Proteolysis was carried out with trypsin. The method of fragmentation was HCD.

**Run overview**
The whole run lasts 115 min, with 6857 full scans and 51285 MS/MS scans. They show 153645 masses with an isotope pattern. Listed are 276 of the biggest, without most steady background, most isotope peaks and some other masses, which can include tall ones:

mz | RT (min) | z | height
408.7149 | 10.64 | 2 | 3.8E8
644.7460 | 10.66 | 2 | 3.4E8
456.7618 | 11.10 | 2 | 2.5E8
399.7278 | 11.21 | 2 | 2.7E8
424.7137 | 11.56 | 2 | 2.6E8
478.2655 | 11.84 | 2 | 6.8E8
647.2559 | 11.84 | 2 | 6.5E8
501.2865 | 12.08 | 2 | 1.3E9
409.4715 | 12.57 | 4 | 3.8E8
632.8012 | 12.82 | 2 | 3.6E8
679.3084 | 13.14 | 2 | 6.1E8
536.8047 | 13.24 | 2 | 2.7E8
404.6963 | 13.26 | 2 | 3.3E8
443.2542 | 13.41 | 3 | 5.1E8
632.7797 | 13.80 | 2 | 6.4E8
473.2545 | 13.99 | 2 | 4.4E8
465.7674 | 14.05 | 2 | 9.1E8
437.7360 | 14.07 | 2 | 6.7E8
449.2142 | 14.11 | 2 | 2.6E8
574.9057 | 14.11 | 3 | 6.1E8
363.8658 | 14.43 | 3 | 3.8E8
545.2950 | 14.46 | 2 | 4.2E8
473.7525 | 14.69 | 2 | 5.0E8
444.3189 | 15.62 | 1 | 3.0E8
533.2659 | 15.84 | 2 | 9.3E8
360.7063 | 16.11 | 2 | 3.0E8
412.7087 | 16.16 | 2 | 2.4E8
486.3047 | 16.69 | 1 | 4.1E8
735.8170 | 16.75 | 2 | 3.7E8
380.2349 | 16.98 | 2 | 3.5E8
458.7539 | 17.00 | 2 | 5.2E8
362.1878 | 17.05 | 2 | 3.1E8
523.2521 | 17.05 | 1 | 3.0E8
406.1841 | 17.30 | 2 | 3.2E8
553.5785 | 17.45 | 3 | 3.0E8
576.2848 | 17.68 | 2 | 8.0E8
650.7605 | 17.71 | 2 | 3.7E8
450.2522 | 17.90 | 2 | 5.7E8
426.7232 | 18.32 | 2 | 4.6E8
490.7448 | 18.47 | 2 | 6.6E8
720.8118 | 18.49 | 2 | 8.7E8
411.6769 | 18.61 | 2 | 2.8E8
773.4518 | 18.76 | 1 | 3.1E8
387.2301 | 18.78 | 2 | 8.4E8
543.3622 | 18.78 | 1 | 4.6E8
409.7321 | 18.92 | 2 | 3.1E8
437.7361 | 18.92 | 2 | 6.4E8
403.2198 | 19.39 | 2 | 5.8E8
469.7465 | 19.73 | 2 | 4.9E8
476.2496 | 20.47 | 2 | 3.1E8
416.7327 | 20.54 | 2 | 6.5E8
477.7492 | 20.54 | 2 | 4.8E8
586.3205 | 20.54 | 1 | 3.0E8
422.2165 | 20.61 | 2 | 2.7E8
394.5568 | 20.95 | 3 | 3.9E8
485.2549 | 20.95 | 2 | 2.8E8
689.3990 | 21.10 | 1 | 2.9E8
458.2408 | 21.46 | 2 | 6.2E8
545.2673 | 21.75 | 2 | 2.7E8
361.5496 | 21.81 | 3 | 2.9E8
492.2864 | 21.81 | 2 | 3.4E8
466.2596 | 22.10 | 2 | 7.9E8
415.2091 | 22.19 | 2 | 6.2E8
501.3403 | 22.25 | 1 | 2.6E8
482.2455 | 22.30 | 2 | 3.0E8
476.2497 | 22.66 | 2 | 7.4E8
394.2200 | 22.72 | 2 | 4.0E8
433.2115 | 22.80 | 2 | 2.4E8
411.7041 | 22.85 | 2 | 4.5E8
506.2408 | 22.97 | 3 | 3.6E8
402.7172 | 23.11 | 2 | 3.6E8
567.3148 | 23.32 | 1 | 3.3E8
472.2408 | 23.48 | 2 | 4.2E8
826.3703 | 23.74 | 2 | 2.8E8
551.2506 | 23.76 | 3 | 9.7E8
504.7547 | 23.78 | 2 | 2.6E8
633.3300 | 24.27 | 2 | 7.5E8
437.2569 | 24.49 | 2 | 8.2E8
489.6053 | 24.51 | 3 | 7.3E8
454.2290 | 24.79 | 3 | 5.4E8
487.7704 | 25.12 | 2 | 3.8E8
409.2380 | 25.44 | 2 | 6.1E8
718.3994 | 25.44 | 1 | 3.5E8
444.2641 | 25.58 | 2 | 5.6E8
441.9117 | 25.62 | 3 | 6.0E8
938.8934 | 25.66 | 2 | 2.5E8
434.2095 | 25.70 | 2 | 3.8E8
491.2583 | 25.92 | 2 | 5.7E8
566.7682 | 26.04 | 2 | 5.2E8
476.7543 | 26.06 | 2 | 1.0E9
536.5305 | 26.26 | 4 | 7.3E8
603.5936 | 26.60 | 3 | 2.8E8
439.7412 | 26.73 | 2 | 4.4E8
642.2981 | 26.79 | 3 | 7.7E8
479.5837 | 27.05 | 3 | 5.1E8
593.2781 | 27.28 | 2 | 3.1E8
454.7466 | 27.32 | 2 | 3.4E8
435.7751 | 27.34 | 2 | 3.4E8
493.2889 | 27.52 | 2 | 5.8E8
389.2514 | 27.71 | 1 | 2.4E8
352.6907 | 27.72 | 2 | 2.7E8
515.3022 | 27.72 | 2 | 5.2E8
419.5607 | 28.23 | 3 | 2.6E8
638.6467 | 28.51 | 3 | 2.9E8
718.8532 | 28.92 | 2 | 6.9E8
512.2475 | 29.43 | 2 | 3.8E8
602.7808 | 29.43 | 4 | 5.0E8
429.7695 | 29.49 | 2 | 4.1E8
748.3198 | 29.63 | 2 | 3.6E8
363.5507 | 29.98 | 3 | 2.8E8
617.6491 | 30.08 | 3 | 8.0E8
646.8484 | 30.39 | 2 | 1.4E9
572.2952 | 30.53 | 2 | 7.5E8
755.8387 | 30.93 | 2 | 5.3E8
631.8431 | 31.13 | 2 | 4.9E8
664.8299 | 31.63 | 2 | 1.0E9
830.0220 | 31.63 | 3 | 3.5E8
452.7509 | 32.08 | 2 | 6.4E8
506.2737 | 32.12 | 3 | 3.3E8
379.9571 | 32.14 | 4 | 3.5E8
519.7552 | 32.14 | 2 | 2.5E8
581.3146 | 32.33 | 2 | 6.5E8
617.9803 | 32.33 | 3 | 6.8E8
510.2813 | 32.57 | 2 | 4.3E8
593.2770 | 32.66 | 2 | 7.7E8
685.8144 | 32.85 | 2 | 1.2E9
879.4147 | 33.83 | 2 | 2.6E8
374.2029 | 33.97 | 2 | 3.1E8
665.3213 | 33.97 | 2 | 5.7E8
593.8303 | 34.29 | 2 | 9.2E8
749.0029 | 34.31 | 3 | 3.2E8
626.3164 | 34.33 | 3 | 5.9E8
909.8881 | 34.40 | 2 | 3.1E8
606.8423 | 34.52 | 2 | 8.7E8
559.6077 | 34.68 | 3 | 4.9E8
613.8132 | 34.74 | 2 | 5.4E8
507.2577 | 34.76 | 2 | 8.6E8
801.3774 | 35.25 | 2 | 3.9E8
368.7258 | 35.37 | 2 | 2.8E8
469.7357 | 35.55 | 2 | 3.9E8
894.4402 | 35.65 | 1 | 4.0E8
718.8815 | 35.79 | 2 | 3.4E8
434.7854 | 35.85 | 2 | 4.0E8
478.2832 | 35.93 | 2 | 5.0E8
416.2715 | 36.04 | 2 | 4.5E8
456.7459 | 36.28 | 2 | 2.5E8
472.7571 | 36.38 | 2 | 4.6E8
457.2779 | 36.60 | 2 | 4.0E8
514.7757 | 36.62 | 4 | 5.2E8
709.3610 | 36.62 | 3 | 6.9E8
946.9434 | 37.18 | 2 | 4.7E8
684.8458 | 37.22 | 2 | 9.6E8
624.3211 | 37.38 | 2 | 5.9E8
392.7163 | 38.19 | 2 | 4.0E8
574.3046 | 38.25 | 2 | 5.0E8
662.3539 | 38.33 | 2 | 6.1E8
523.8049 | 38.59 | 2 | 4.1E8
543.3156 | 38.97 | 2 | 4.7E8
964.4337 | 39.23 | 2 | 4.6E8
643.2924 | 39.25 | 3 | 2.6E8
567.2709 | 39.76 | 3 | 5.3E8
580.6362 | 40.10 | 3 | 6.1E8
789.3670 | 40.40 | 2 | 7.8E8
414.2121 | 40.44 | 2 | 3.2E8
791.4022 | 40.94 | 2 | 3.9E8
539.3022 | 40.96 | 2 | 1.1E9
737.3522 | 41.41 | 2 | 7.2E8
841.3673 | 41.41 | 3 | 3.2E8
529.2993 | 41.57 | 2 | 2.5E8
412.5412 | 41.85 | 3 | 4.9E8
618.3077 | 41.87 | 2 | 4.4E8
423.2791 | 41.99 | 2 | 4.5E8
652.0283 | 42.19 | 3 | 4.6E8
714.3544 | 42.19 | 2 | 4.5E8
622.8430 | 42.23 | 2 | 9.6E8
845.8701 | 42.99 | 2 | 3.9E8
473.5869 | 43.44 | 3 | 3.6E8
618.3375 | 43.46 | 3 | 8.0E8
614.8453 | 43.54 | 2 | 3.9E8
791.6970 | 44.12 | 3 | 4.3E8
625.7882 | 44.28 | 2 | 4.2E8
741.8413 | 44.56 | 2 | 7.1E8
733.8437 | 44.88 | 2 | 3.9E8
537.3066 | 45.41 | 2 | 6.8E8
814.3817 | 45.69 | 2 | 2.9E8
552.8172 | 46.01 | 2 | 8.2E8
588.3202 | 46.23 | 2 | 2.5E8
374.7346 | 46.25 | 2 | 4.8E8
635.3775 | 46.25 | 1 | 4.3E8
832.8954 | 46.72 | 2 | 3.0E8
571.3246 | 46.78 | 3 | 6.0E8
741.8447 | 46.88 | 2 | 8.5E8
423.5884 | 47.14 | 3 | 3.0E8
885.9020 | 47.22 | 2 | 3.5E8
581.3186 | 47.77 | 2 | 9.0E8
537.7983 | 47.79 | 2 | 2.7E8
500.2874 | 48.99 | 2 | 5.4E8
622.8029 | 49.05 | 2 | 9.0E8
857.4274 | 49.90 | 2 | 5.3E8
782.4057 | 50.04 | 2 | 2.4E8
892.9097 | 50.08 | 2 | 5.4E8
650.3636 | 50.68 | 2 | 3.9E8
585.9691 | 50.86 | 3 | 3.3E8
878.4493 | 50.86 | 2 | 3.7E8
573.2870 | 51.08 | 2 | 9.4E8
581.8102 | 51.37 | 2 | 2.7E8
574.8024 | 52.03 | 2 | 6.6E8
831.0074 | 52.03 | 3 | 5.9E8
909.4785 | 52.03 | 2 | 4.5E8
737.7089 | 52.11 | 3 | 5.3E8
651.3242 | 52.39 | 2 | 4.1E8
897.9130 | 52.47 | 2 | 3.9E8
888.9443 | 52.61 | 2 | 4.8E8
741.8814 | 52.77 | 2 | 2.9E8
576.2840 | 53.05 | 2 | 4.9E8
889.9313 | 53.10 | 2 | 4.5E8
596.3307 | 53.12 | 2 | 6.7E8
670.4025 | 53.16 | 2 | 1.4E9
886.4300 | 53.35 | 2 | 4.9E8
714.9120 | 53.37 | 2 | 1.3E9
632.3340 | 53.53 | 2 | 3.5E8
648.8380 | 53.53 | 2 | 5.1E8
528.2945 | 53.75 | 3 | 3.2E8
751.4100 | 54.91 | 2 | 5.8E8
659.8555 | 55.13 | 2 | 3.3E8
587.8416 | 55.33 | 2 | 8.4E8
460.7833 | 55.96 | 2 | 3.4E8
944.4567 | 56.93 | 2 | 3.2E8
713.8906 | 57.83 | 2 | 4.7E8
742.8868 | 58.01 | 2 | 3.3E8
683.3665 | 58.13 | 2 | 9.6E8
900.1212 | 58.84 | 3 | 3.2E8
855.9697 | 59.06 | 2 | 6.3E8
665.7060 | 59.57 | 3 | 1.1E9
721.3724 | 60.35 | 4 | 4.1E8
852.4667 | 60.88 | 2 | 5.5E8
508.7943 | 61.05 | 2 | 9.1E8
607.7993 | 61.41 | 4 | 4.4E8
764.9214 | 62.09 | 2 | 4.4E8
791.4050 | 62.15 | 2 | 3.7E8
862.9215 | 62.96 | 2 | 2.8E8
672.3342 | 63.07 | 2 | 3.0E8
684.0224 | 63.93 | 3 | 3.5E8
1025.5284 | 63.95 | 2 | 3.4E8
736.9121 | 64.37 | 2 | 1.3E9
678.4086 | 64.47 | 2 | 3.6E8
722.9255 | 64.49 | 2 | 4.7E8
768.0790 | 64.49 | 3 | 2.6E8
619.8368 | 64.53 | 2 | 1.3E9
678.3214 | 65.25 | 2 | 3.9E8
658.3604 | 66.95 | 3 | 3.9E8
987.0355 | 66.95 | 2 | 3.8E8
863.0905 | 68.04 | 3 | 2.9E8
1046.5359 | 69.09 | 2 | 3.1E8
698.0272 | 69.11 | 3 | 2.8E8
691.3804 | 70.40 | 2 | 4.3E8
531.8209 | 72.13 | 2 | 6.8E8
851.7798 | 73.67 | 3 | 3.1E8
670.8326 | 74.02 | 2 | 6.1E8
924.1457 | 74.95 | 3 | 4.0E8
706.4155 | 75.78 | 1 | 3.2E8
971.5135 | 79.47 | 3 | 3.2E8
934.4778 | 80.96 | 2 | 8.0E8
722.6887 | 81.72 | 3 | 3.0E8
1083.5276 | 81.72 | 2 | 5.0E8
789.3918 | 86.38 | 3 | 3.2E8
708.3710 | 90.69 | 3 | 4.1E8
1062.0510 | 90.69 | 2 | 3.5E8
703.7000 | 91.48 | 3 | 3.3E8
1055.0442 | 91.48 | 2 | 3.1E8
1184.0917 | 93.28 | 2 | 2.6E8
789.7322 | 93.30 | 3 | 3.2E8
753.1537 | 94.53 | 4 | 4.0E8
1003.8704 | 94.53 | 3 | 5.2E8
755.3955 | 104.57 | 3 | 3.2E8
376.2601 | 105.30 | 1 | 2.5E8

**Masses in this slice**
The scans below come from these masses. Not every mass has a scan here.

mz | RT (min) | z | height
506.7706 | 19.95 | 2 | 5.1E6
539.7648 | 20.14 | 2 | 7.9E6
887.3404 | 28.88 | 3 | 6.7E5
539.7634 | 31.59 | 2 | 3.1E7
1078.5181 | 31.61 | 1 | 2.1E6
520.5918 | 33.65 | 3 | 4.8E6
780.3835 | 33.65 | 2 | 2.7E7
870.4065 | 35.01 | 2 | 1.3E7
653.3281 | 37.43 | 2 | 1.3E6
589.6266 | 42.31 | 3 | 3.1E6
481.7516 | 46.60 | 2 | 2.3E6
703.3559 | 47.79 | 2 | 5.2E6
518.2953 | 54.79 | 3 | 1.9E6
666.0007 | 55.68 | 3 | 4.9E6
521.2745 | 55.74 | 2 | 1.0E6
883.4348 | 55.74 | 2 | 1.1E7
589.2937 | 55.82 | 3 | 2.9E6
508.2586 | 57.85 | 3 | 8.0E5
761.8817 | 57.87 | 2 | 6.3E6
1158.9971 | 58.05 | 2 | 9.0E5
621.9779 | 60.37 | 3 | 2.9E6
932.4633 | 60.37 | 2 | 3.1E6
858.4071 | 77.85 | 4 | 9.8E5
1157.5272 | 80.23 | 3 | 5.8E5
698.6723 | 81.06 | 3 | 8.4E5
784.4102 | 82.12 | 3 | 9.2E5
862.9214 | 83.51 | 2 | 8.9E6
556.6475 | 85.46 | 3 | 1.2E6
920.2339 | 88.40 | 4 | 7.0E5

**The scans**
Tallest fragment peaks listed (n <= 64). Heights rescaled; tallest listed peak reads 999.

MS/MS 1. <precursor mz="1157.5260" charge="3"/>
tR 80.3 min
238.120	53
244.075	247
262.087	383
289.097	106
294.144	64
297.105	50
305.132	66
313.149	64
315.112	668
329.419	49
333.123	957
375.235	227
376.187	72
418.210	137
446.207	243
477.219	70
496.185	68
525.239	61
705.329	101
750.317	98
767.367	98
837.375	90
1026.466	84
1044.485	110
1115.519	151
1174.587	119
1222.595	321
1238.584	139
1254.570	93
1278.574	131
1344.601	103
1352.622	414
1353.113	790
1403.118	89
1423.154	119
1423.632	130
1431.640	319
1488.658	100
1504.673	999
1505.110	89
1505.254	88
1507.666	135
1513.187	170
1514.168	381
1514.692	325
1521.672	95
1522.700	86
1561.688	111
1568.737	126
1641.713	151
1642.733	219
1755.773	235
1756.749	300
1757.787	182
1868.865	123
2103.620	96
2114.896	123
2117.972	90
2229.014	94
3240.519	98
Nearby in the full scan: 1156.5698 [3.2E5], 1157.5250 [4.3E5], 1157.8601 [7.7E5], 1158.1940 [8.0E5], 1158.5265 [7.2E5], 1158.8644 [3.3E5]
Proposed sequence: C(+57.02)TALYGTPTMFIDMINHPEYANYNYDSIR
Certainty: very high
Not ruled out: none in contention
What each peak is: y12 at 1504.67; b3 at 333.12; b23(2+) iso1 at 1353.11; b3-18 at 315.11; b23(2+) at 1352.62; b2 at 262.09; y24(2+) at 1431.64; b2-18 at 244.08; b4 at 446.21; y14 at 1755.77; y3 at 375.24; y25(2+) at 1513.19; y13 at 1641.71; y9 at 1115.52; a4 at 418.21; y10 at 1278.57; y15 at 1868.87; y17 at 2114.90; y24-17(2+) at 1423.15; y8 at 1044.49; int PTMFID at 705.33; y6 at 767.37; y23(2+) at 1403.12; y8-18 at 1026.47; int FID at 376.19; int PTMF at 477.22; a3 at 305.13

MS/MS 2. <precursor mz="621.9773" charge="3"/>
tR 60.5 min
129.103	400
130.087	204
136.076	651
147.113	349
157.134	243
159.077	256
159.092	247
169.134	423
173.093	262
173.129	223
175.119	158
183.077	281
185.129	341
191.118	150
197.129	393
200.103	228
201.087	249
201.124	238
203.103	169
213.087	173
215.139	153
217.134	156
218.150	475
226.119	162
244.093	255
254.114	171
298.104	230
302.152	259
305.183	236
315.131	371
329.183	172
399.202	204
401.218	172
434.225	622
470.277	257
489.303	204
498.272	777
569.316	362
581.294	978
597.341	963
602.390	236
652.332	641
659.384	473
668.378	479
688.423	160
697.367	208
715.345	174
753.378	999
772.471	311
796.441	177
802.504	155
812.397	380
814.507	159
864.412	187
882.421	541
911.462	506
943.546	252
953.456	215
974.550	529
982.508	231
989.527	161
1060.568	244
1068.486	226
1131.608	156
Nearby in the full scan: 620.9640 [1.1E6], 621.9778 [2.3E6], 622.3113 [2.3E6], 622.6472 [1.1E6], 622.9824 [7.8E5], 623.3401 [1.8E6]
Proposed sequence: VPPFGVAQDAETAFSEAK
Certainty: high
Not ruled out: none in contention
What each peak is: y7 at 753.38; y5 at 581.29; b6 at 597.34; b5 at 498.27; y6 at 652.33; y4 at 434.23; y8 at 882.42; b9 at 911.46; b7 at 668.38; y2 at 218.15; a2 at 169.13; y1-18 at 129.10; b2 at 197.13; int AQD at 315.13; y1 at 147.11; int AE-18 at 183.08; int TA at 173.09; int PFG at 302.15; a5 at 470.28; int QD at 244.09; int AE at 201.09; y2-17 at 201.12; b10 at 982.51; int AQ at 200.10; y10 at 1068.49; y9 at 953.46; y1-17 at 130.09; int PPFG at 399.20; y8-18 at 864.41; b8 at 796.44; y3-18 at 329.18; int PFGV at 401.22

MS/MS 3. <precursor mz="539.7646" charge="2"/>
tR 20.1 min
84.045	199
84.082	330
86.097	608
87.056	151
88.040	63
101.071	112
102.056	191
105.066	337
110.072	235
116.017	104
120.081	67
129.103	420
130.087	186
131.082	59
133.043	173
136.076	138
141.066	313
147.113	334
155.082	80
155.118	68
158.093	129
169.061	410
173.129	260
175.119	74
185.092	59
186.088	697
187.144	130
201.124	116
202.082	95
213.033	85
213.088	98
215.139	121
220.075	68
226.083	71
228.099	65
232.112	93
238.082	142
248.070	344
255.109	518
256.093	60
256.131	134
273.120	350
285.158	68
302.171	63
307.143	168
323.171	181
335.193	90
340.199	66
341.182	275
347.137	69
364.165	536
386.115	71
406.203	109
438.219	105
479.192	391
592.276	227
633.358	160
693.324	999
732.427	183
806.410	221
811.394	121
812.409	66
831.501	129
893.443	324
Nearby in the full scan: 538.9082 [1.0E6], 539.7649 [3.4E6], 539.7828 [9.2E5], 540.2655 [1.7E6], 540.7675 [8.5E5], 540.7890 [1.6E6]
Proposed sequence: ANSITLDGC(+57.02)K
Certainty: very high
Not ruled out: none in contention
What each peak is: y6 at 693.32; b2 at 186.09; immonium L/I at 86.10; y3 at 364.17; b3-18 at 255.11; y1-18 at 129.10; b2-17 at 169.06; y4 at 479.19; b3 at 273.12; y1 at 147.11; immonium K-17 at 84.08; y8 at 893.44; int SI-28 at 173.13; y5 at 592.28; y7 at 806.41; y1-17 at 130.09; immonium C(cam) at 133.04; y2 at 307.14; immonium N at 87.06; int IT-28 at 187.14; a2 at 158.09; int IT at 215.14; int SI at 201.12; y8-18(2+) at 438.22; int NS at 202.08; y3-17 at 347.14; immonium D at 88.04; int SIT at 302.17; b3-17 at 256.09

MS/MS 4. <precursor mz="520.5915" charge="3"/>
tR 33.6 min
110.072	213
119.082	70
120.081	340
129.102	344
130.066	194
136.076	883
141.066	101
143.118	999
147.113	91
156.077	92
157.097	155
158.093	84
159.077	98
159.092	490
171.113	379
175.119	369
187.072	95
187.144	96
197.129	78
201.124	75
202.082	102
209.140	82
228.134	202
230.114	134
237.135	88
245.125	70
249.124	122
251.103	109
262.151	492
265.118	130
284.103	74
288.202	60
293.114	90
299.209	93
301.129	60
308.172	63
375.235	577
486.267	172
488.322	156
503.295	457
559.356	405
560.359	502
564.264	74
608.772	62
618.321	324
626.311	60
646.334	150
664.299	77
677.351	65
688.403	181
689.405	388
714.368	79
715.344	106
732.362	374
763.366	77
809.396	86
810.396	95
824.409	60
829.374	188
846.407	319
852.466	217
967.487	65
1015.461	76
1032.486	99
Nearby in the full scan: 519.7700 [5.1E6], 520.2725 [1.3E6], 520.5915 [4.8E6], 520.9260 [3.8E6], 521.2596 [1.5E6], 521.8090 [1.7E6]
Proposed sequence: AVGVSNWNNDQISR
Certainty: very high
Not ruled out: none in contention
What each peak is: a2 at 143.12; y3 at 375.24; y2 at 262.15; immonium W at 159.09; y4 at 503.30; b2 at 171.11; y6 at 732.36; y1 at 175.12; int VG-28 at 129.10; y5 at 618.32; y7 at 846.41; b3 at 228.13; y7-17 at 829.37; y4-17 at 486.27; int VG at 157.10; y6-17 at 715.34; int SN at 202.08; y8 at 1032.49; b8-18 at 810.40; y1-17 at 158.09; y8-17 at 1015.46; int IS at 201.12; y2-17 at 245.13; y10-17(2+) at 608.77; int NW at 301.13

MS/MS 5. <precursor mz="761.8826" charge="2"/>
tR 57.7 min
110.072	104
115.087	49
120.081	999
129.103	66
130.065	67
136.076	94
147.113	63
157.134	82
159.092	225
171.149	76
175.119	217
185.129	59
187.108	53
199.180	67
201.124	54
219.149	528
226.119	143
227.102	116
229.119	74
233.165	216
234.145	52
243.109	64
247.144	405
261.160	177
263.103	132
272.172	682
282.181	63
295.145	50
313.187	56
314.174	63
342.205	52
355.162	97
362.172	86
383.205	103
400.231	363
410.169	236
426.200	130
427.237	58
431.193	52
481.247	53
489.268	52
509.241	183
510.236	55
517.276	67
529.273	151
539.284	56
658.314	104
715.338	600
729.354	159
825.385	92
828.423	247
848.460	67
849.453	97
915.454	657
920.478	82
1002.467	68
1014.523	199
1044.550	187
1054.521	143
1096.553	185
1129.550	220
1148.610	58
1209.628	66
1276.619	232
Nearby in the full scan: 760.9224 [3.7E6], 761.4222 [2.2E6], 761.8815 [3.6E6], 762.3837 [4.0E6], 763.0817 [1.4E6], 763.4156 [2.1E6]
Proposed sequence: VFFDVSIGEEPAGR
Certainty: very high
Not ruled out: none in contention
What each peak is: immonium F at 120.08; y9 at 915.45; y7 at 715.34; a2 at 219.15; b2 at 247.14; y4 at 400.23; y8 at 828.42; int FFD at 410.17; y12 at 1276.62; y11 at 1129.55; y1 at 175.12; y10 at 1014.52; b4 at 509.24; y5 at 529.27; int PAG at 226.12; int FD at 263.10; int EP at 227.10; y6 at 658.31; y4-17 at 383.21; int EPAG at 355.16; int FDV at 362.17; int SI at 201.12; int VS at 187.11; a4 at 481.25; int FF at 295.15

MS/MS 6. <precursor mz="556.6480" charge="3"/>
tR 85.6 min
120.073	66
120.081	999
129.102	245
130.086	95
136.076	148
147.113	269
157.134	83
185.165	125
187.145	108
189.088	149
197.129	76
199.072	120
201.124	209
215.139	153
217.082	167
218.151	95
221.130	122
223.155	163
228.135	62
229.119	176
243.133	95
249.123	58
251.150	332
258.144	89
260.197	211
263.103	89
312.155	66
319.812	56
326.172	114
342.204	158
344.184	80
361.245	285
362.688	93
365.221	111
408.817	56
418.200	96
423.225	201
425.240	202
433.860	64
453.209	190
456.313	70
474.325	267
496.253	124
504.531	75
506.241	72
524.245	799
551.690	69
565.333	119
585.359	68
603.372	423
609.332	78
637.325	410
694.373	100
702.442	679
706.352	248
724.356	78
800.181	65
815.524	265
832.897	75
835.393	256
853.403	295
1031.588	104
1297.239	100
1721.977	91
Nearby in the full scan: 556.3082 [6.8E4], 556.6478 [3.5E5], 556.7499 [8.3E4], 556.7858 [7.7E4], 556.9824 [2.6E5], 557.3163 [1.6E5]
Proposed sequence: HLSDALSELVELTLK
Certainty: very high
Not ruled out: none in contention
What each peak is: b5 at 524.25; y6 at 702.44; y5 at 603.37; b6 at 637.33; b2 at 251.15; b8 at 853.40; y3 at 361.25; y1 at 147.11; y4 at 474.33; y7 at 815.52; b8-18 at 835.39; b7-18 at 706.35; y1-18 at 129.10; y2 at 260.20; int LS at 201.12; b4 at 453.21; int VE at 229.12; int SE at 217.08; a2 at 223.16; int ELV at 342.20; int LT at 215.14; int SE-28 at 189.09; a5 at 496.25; int SE-18 at 199.07; int ELT-18 at 326.17; int LT-28 at 187.15; y9 at 1031.59; b8-18(2+) at 418.20; y1-17 at 130.09; int EL at 243.13; b7(2+) at 362.69; int ELT at 344.18; a6 at 609.33; b7 at 724.36; int LT-18 at 197.13; b5-18 at 506.24; y4-18 at 456.31; y5-18 at 585.36

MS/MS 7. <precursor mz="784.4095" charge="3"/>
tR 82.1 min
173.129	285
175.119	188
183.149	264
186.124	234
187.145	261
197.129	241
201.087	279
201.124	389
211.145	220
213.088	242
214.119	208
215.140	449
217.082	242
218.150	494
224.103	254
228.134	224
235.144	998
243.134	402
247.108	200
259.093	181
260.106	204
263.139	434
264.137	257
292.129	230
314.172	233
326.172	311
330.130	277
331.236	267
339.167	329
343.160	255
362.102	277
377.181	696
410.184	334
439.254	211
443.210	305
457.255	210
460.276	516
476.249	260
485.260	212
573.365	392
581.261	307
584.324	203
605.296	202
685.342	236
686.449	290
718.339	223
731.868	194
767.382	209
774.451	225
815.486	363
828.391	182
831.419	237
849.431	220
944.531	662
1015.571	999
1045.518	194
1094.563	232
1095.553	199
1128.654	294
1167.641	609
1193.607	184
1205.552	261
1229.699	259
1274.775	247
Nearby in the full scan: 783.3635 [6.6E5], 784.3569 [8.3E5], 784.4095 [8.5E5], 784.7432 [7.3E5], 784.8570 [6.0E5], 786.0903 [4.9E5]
Proposed sequence: YVNVEGTTQETLAEEIIEIAK via the M+1 peak
Certainty: very high
Not ruled out: none in contention
What each peak is: y9 at 1015.57; a2 at 235.14; b3 at 377.18; y8 at 944.53; y4 at 460.28; y2 at 218.15; b2 at 263.14; y5 at 573.37; y2-17 at 201.12; y7 at 815.49; y10 at 1128.65; y6 at 686.45; int AEE at 330.13; y3 at 331.24; b11-17 at 1205.55; b4 at 476.25; y11 at 1229.70; int NVE at 343.16; int LAE at 314.17; int EEII at 485.26; b5 at 605.30

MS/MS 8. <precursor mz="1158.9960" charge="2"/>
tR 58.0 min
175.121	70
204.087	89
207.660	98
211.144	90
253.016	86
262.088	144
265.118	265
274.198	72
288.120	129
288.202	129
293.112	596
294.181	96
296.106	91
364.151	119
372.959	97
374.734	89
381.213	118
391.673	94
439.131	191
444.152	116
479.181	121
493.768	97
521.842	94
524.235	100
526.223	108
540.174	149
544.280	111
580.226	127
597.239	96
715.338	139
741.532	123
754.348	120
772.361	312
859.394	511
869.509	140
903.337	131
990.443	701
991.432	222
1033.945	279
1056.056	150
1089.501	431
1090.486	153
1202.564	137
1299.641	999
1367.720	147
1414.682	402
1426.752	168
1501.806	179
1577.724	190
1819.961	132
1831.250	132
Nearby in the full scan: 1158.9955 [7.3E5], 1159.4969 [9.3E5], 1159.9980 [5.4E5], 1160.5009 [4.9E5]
Proposed sequence: YEADTC(+57.02)YDPIVMSGGNYSFK
Certainty: very high
Not ruled out: none in contention
What each peak is: y12 at 1299.64; y9 at 990.44; b2 at 293.11; y8 at 859.39; y10 at 1089.50; y13 at 1414.68; y7 at 772.36; a2 at 265.12; int C(+57.02)YD at 439.13; y14 at 1577.72; int DTC(+57.02)Y at 540.17; int TC(+57.02) at 262.09; y6 at 715.34; int ADT at 288.12; b5 at 580.23; b4 at 479.18; y7-18 at 754.35; b3 at 364.15; y3 at 381.21; y4 at 544.28; y2 at 294.18; int PI at 211.14

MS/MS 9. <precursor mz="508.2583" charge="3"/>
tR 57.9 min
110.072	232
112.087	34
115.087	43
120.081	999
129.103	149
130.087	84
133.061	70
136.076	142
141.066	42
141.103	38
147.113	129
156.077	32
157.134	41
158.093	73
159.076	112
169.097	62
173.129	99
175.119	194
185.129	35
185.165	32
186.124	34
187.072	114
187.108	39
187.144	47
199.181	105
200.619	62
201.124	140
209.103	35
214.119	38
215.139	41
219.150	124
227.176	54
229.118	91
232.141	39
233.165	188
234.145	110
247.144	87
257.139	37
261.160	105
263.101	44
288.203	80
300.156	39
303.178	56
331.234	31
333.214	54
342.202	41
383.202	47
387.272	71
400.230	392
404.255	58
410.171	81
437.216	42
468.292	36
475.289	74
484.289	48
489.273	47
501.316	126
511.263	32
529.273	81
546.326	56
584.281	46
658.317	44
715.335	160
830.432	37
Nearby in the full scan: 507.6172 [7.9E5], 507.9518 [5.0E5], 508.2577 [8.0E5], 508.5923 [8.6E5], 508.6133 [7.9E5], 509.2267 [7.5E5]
Same neutral mass as scan 5, at another charge and at about the same time. Shared peaks include scan 5's b2, y1, y4, y5, y6 and y7.
Proposed sequence: VFFDVSIGEEPAGR
Certainty: very high
Not ruled out: none in contention
What each peak is: immonium F at 120.08; y4 at 400.23; y1 at 175.12; y7 at 715.34; int SI at 201.12; a2 at 219.15; int GE at 187.07; int GE-28 at 159.08; int SI-28 at 173.13; b2 at 247.14; int FFD at 410.17; y5 at 529.27; y1-17 at 158.09; int PA at 169.10; y4(2+) at 200.62; y3 at 303.18; y4-17 at 383.20; y6 at 658.32; int FD at 263.10; int IGE at 300.16; y2 at 232.14; int VS at 187.11; int PA-28 at 141.10; immonium R-17 at 112.09; y5-18 at 511.26
Looks chimeric with: FLIDLASGGTAAAVSK, charge 3, m/z 507.62; its peaks: y1 at 147.11; y2 at 234.15; b2 at 261.16; y3 at 333.21; y5 at 475.29; b4 at 489.27; y6 at 546.33

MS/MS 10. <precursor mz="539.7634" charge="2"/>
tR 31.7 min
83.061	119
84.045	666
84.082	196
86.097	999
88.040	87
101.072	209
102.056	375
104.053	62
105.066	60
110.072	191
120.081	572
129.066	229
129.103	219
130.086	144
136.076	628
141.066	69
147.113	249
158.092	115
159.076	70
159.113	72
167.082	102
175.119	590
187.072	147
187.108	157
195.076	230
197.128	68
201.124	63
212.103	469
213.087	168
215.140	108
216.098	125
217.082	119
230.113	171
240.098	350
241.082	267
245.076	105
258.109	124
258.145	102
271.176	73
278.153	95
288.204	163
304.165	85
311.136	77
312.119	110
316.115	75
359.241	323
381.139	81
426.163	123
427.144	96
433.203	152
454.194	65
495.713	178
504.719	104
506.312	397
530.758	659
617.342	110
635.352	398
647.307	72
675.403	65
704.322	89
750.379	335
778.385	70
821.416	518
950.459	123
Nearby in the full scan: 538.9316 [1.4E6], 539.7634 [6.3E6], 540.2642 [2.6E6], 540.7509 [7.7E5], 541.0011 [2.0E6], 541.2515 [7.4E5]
Proposed sequence: QEADEFALR
Certainty: very high
Not ruled out: none in contention
What each peak is: immonium L/I at 86.10; immonium E-18 at 84.05; precursor-18(2+) at 530.76; y1 at 175.12; immonium F at 120.08; y7 at 821.42; y5 at 635.35; y4 at 506.31; immonium E at 102.06; b2-18 at 240.10; y6 at 750.38; y3 at 359.24; b2-17 at 241.08; a1 at 101.07; a2 at 230.11; y2 at 288.20; int AD at 187.07; b2 at 258.11; b4-18 at 426.16; y8 at 950.46; int DE-28 at 217.08; y1-17 at 158.09; b3-17 at 312.12; y5-18 at 617.34; int DE at 245.08; b4-17 at 427.14; immonium D at 88.04; b3-18 at 311.14; int EAD at 316.12; y2-17 at 271.18; int AD-28 at 159.08

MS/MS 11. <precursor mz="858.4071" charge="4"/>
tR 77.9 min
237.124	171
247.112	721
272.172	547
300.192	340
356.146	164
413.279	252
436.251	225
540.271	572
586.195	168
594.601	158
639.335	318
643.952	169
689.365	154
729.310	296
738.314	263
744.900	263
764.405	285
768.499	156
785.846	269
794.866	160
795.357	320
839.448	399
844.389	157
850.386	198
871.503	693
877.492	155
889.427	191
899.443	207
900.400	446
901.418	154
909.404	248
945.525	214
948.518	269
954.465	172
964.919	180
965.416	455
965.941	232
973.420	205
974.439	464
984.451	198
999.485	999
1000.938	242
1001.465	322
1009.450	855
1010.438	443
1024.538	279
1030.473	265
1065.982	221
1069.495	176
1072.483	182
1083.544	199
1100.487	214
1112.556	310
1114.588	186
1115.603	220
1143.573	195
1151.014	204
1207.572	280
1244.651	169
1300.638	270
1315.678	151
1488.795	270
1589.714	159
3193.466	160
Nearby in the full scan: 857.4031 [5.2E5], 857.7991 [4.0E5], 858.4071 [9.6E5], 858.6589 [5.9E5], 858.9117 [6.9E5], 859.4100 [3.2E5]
Proposed sequence: EADTQQDHNLHDAIQTEALSTLC(+57.02)SIVTYEK
Certainty: high
Not ruled out: none in contention
What each peak is: y8 at 999.49; b18(2+) at 1009.45; y4 at 540.27; b17-17(2+) at 965.42; b16-18(2+) at 900.40; y7 at 839.45; int SIV at 300.19; y5 at 639.34; y9 at 1112.56; b13-18(2+) at 729.31; b22-18(2+) at 1207.57; y11 at 1300.64; b14-18(2+) at 785.85; b13(2+) at 738.31; b16(2+) at 909.40; b18-17(2+) at 1000.94; b19(2+) at 1065.98; b20-18(2+) at 1100.49; b21-18(2+) at 1151.01; b17-18(2+) at 964.92; b14(2+) at 794.87

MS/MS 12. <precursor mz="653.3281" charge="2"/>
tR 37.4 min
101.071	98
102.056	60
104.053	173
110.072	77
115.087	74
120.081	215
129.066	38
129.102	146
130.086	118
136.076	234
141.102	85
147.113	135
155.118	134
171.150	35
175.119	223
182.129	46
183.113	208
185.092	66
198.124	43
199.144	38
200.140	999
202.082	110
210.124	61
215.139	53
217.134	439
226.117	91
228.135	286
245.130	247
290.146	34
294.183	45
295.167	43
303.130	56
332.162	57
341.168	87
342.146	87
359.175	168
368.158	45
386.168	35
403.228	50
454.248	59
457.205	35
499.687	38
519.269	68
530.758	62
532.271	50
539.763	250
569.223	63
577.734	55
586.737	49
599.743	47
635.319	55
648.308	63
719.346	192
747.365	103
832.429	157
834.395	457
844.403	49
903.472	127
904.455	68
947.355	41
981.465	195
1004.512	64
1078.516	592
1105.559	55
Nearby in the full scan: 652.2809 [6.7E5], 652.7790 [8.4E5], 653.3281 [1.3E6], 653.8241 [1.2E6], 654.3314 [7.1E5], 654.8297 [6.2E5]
Proposed sequence: NIPFSSQEIDR
Certainty: very high
Not ruled out: none in contention
What each peak is: a2 at 200.14; y9 at 1078.52; y7 at 834.40; int PF-28 at 217.13; b2 at 228.14; y9(2+) at 539.76; int PF at 245.13; y1 at 175.12; immonium F at 120.08; y8 at 981.47; y6 at 747.37; immonium Q at 101.07; y9-18(2+) at 530.76; b2-18 at 210.12; immonium E at 102.06; b4-18 at 454.25; int PFS at 332.16; int SSQ at 303.13; y3 at 403.23; y4 at 532.27; y2 at 290.15

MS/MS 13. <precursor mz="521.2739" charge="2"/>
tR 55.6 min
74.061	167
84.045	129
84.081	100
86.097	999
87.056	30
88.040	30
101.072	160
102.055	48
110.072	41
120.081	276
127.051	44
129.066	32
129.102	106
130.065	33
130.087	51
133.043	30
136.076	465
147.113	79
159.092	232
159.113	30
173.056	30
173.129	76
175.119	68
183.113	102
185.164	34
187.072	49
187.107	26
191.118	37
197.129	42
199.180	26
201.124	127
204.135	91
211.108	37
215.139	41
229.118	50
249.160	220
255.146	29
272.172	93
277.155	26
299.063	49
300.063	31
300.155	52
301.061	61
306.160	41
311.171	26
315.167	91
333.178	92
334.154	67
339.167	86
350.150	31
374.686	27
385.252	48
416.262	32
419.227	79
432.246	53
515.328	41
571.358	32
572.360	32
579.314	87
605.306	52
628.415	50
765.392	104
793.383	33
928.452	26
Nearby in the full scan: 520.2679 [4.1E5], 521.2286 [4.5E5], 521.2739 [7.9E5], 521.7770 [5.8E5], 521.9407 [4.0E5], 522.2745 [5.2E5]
Proposed sequence: LYWFVEGK
Certainty: very high
Not ruled out: none in contention
What each peak is: immonium L/I at 86.10; immonium Y at 136.08; immonium F at 120.08; immonium W at 159.09; a2 at 249.16; immonium E-18 at 84.05; int VE-28 at 201.12; y1-18 at 129.10; y6 at 765.39; immonium K-17 at 84.08; y3 at 333.18; y2 at 204.14; y3-18 at 315.17; y5 at 579.31; y1 at 147.11; int WF at 334.15; y4 at 432.25; y1-17 at 130.09; int VE at 229.12; int EG at 187.07; immonium E at 102.06; int WF-28 at 306.16; int VE-18 at 211.11; int YW at 350.15; y6-17(2+) at 374.69; y7 at 928.45; y2-17 at 187.11; b2 at 277.16

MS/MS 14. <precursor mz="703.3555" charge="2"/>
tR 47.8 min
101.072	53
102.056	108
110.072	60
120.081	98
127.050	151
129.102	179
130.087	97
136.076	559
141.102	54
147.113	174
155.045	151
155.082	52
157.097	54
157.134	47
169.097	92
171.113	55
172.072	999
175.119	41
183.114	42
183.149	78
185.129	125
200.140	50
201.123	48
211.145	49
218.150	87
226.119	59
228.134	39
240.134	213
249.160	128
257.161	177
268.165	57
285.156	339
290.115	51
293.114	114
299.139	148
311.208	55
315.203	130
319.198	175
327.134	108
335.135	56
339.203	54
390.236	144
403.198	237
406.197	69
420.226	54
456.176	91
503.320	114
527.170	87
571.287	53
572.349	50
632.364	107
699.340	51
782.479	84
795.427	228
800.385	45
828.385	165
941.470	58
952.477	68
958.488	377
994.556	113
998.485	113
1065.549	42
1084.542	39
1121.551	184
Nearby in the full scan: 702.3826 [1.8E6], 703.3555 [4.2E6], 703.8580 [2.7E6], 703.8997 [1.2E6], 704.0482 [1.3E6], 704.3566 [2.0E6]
Proposed sequence: GNLYYYELATAK
Certainty: very high
Not ruled out: none in contention
What each peak is: b2 at 172.07; immonium Y at 136.08; y8 at 958.49; b3 at 285.16; y7 at 795.43; y9 at 1121.55; y1-18 at 129.10; a3 at 257.16; y3 at 319.20; y1 at 147.11; b2-17 at 155.05; int YY-28 at 299.14; y4 at 390.24; int LA at 185.13; y5 at 503.32; int YE at 293.11; int YY at 327.13; immonium E at 102.06; y6 at 632.36; y1-17 at 130.09; int YYE at 456.18; y2 at 218.15; int YEL at 406.20; y8-17 at 941.47; y2-18 at 200.14; y2-17 at 201.12; int LA-28 at 157.13; int NL at 228.13

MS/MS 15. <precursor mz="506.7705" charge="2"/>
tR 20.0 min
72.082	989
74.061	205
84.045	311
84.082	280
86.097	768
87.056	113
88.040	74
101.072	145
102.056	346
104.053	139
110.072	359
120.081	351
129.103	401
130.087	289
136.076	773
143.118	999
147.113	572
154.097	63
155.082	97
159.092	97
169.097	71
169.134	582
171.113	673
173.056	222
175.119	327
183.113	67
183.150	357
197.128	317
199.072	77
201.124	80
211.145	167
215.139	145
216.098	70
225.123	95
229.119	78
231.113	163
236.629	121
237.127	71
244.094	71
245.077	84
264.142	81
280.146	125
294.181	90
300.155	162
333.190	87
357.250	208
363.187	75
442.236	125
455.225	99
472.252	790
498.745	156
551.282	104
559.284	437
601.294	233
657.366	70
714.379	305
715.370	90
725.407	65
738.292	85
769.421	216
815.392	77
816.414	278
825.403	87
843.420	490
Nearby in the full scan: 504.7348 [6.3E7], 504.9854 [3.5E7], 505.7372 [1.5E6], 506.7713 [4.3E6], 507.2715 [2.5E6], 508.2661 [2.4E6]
Proposed sequence: unknown

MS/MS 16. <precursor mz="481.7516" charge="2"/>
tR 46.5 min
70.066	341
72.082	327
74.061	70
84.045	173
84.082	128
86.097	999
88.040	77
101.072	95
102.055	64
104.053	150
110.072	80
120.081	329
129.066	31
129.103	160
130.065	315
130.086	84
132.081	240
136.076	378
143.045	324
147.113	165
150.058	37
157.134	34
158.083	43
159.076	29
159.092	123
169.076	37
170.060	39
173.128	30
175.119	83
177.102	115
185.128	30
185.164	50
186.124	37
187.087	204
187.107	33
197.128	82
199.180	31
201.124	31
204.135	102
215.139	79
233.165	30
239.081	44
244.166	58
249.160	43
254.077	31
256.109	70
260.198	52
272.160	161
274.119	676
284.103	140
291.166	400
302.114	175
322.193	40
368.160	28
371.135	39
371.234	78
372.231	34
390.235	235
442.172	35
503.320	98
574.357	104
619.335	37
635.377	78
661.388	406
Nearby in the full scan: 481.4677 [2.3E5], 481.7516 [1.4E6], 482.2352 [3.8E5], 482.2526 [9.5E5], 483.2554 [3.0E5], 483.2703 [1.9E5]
Proposed sequence: DWSAIVSGK
Certainty: very high
Not ruled out: none in contention
What each peak is: immonium L/I at 86.10; a2 at 274.12; y7 at 661.39; y3 at 291.17; immonium V at 72.08; y4 at 390.24; b2 at 302.11; y1 at 147.11; int SAI at 272.16; y1-18 at 129.10; b2-18 at 284.10; immonium K-17 at 84.08; immonium W at 159.09; y6 at 574.36; y2 at 204.14; y5 at 503.32; y1-17 at 130.09; a1 at 88.04; y7-18(2+) at 322.19; b3-18 at 371.14; y2-18 at 186.12; b4-18 at 442.17; int AI-28 at 157.13; y2-17 at 187.11; int AI at 185.13; int SA at 159.08

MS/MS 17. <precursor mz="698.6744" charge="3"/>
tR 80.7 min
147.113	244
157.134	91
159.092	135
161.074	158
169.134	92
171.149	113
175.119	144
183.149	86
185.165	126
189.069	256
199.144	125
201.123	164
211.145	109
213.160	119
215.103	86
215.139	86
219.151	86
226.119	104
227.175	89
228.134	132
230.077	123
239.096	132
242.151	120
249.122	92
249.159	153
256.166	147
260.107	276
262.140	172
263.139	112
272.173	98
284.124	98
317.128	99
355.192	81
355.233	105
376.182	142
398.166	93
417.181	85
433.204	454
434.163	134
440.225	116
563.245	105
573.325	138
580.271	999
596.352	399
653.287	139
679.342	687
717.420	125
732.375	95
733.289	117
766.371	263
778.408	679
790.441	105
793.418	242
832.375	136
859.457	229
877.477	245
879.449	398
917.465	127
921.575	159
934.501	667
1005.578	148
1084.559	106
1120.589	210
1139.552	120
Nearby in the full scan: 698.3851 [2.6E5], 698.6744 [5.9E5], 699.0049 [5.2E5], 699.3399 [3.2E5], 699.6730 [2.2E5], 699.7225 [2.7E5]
Proposed sequence: GMAMNLDVDNVGVVVFGNDK
Certainty: very high
Not ruled out: none in contention
What each peak is: y5 at 580.27; y6 at 679.34; y7 at 778.41; y9 at 934.50; y4 at 433.20; b3 at 260.11; b2 at 189.07; y8 at 877.48; y1 at 147.11; y2 at 262.14; a2 at 161.07; int VGV at 256.17; y3 at 376.18; b8 at 832.38; int NL at 228.13; y9-17 at 917.47; int VV at 199.14; int DN at 230.08; int VV-28 at 171.15; y5-17 at 563.25; int VGVV at 355.23; int AMN at 317.13; int DV at 215.10

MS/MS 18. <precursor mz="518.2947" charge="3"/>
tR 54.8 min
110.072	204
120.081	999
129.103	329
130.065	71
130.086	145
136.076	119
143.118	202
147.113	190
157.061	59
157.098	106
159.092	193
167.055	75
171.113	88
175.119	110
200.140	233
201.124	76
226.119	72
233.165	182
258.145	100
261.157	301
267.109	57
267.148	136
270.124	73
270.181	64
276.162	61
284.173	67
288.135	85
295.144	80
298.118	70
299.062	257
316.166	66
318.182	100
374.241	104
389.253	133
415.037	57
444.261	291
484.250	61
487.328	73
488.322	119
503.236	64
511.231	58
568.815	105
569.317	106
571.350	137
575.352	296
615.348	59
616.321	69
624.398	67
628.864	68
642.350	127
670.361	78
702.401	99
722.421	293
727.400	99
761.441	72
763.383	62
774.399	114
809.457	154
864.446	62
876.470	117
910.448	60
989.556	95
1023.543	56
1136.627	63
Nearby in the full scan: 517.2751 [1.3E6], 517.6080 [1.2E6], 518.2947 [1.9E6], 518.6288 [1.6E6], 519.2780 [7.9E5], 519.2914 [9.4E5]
Proposed sequence: VGLFFLDHHLINK
Certainty: very high
Not ruled out: none in contention
What each peak is: immonium F at 120.08; a2 at 129.10; y2 at 261.16; immonium H at 110.07; y1 at 147.11; y1-17 at 130.09; y10(2+) at 642.35; y7 at 876.47; y9(2+) iso1 at 569.32; b2 at 157.10; y9(2+) at 568.82; y3 at 374.24; int GLF at 318.18; y12(2+) at 727.40; y8 at 989.56; y4 at 487.33; y6 at 761.44; int LDHH at 503.24; b3 at 270.18; y9 at 1136.63

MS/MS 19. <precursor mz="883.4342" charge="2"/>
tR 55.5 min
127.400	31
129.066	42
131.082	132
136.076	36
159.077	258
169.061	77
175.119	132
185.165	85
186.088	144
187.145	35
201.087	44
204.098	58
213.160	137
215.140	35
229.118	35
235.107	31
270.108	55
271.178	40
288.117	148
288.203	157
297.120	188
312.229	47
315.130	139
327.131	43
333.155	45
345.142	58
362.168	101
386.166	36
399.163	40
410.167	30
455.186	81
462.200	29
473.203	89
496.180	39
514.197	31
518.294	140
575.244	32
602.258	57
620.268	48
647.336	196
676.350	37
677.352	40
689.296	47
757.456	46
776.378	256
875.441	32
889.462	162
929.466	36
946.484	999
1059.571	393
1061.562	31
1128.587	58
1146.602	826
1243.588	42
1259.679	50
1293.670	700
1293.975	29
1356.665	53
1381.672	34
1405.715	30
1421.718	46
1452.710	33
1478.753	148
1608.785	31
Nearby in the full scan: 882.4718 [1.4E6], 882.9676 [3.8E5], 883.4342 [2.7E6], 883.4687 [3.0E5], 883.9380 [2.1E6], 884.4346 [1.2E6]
Proposed sequence: SAEGQFSLGLEETELR
Certainty: very high
Not ruled out: none in contention
What each peak is: y8 at 946.48; y10 at 1146.60; y11 at 1293.67; y9 at 1059.57; b2 at 159.08; y6 at 776.38; y5 at 647.34; int EGQ-18 at 297.12; y7 at 889.46; y2 at 288.20; y13 at 1478.75; b3 at 288.12; int GQ at 186.09; y4 at 518.29; int EGQ at 315.13; a2 at 131.08; y1 at 175.12; b5 at 473.20; b5-18 at 455.19; y10-18 at 1128.59; b4 at 345.14; b6-18 at 602.26; b3-18 at 270.11; b6 at 620.27; b7-18 at 689.30; y12 at 1421.72; int GQF at 333.16; int AE at 201.09; b4-18 at 327.13; y2-17 at 271.18; y8-17 at 929.47; int AEGQ at 386.17; int FS at 235.11; int EGQF at 462.20

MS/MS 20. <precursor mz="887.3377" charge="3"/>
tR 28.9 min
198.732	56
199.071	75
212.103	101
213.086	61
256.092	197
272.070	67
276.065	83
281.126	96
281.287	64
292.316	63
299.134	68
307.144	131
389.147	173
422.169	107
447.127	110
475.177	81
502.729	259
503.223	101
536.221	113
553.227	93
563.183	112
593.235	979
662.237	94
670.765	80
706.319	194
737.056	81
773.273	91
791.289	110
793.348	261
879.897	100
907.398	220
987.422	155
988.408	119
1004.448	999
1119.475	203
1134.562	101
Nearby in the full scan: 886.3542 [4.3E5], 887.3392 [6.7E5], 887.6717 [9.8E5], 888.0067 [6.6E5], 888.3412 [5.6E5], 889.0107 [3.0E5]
Proposed sequence: DGTEC(+57.02)VEC(+57.02)AC(+57.02)SGNTDPNSIGNC(+57.02)DK
Certainty: high
Not ruled out: none in contention
What each peak is: y9 at 1004.45; y5 at 593.24; y7 at 793.35; y9(2+) at 502.73; y8 at 907.40; y10 at 1119.48; b3-18 at 256.09; y6 at 706.32; int EC(+57.02)V at 389.15; y9-17 at 987.42; y4 at 536.22; b5 at 563.18; b7 at 791.29; int GNC(+57.02)D at 447.13; y3 at 422.17; int PN at 212.10; int PNS-18 at 281.13; b6 at 662.24; b7-18 at 773.27; int C(+57.02)D at 276.07; int PNS at 299.13; int DP at 213.09

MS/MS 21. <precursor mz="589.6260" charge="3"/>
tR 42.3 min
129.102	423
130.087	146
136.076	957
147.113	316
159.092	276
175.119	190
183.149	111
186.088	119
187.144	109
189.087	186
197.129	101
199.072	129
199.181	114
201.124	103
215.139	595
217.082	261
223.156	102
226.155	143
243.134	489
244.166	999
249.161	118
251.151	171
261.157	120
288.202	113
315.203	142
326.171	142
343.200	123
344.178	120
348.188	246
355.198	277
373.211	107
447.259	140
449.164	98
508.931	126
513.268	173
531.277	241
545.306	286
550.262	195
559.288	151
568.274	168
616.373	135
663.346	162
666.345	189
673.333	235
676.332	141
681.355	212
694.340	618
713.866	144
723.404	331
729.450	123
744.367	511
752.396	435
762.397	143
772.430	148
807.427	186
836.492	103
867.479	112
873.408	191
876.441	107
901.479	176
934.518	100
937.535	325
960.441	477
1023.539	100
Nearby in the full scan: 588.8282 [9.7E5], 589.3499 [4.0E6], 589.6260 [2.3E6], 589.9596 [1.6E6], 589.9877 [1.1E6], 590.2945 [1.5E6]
Proposed sequence: KVDSTYLSEANWEPK
Certainty: very high
Not ruled out: none in contention
What each peak is: y2 at 244.17; immonium Y at 136.08; b6 at 694.34; y6 at 744.37; y8 at 960.44; y1-18 at 129.10; y1 at 147.11; y3-18 at 355.20; immonium W at 159.09; int SE at 217.08; b5 at 531.28; y5 at 673.33; y7 at 873.41; a6 at 666.35; int ST at 189.09; b7 at 807.43; b5-18 at 513.27; y4 at 559.29; y1-17 at 130.09; y2-18 at 226.16; a3 at 315.20; b3-17 at 326.17; b6-18 at 676.33; int SE-18 at 199.07; b3 at 343.20; int AN at 186.09; y3 at 373.21; b8-18 at 876.44; int LS at 201.12

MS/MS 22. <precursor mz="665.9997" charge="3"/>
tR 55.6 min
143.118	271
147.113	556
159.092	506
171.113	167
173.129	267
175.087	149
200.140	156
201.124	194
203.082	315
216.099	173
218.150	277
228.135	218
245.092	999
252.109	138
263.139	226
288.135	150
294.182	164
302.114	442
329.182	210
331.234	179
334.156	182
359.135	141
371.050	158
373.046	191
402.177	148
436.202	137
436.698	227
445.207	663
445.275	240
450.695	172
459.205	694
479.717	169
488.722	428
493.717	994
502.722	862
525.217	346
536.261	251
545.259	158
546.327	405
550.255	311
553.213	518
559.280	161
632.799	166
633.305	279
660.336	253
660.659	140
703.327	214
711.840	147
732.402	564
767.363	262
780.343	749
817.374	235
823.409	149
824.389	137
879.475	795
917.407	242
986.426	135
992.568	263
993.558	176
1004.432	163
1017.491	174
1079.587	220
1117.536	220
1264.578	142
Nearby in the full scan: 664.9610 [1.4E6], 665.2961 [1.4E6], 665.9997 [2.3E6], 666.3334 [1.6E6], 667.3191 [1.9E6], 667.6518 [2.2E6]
Proposed sequence: FN(-17.03)GGGHINHSIFWTNLAK
Certainty: moderate
Not ruled out: none in contention
What each peak is: b2 at 245.09; b10-18(2+) at 493.72; b10(2+) at 502.72; y7 at 879.48; b8 at 780.34; b9(2+) at 459.21; y6 at 732.40; y1 at 147.11; b6 at 553.21; immonium W at 159.09; b3 at 302.11; y5 at 546.33; b11-18(2+) at 550.26; y2 at 218.15; y8 at 992.57; b14-18(2+) at 767.36; b9 at 917.41; y4 at 445.28; y9 at 1079.59; int IN at 228.14; int TNL at 329.18; y2-17 at 201.12; int FW at 334.16; y3 at 331.23; int TN at 216.10; b9-17(2+) at 450.70; b12(2+) at 632.80; b10 at 1004.43; y2-18 at 200.14; int WT at 288.14; int WTN at 402.18; b12 at 1264.58; b4 at 359.14; int NH at 252.11; b15-18(2+) at 824.39; b10-18 at 986.43

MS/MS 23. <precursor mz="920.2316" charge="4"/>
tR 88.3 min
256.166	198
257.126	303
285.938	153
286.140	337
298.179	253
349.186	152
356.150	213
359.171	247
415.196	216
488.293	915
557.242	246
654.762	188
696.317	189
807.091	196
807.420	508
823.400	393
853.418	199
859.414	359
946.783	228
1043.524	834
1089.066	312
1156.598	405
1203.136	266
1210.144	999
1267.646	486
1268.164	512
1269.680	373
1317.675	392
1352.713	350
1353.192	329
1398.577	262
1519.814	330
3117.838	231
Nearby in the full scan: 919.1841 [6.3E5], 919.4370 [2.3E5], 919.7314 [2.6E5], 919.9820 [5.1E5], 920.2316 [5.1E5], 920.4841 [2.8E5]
Proposed sequence: LTTESANAAIAVDPFNFSAHVLHLLGTNGPEPMIK via the M+2 peak
Certainty: high
Not ruled out: none in contention
What each peak is: y22(2+) at 1210.14; y4 at 488.29; b11 at 1043.52; y22(3+) iso1 at 807.42; y23(2+) at 1267.65; y11 at 1156.60; y12 at 1269.68; b9 at 859.41; y25(2+) at 1352.71; int AVD at 286.14; y14 at 1519.81; int ANA at 257.13; b3-18 at 298.18; int PFN at 359.17; int AAI at 256.17; y22(3+) at 807.09; y6-17(2+) at 349.19

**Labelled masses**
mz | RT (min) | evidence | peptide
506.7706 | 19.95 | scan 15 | unknown
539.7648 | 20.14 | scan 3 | ANSITLDGC(+57.02)K
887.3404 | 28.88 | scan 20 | DGTEC(+57.02)VEC(+57.02)AC(+57.02)SGNTDPNSIGNC(+57.02)DK
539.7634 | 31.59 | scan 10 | QEADEFALR
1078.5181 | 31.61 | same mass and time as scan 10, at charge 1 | QEADEFALR
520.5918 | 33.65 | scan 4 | AVGVSNWNNDQISR
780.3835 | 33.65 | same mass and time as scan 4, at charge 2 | AVGVSNWNNDQISR
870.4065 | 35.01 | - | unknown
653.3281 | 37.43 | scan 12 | NIPFSSQEIDR
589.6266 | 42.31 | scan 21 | KVDSTYLSEANWEPK
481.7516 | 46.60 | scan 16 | DWSAIVSGK
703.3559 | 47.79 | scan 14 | GNLYYYELATAK
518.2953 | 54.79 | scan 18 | VGLFFLDHHLINK
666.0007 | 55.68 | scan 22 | FN(-17.03)GGGHINHSIFWTNLAK (uncertain)
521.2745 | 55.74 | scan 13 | LYWFVEGK
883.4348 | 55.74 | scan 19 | SAEGQFSLGLEETELR
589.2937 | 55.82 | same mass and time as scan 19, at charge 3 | SAEGQFSLGLEETELR
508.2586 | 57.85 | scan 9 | VFFDVSIGEEPAGR
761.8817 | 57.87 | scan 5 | VFFDVSIGEEPAGR
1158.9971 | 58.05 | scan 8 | YEADTC(+57.02)YDPIVMSGGNYSFK
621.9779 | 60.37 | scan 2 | VPPFGVAQDAETAFSEAK
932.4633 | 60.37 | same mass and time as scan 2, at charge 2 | VPPFGVAQDAETAFSEAK
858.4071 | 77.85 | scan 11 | EADTQQDHNLHDAIQTEALSTLC(+57.02)SIVTYEK
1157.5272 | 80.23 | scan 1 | C(+57.02)TALYGTPTMFIDMINHPEYANYNYDSIR
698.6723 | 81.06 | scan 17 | GMAMNLDVDNVGVVVFGNDK
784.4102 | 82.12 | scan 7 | YVNVEGTTQETLAEEIIEIAK via the M+1 peak
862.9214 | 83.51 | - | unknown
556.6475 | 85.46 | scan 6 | HLSDALSELVELTLK
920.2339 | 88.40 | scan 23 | LTTESANAAIAVDPFNFSAHVLHLLGTNGPEPMIK via the M+2 peak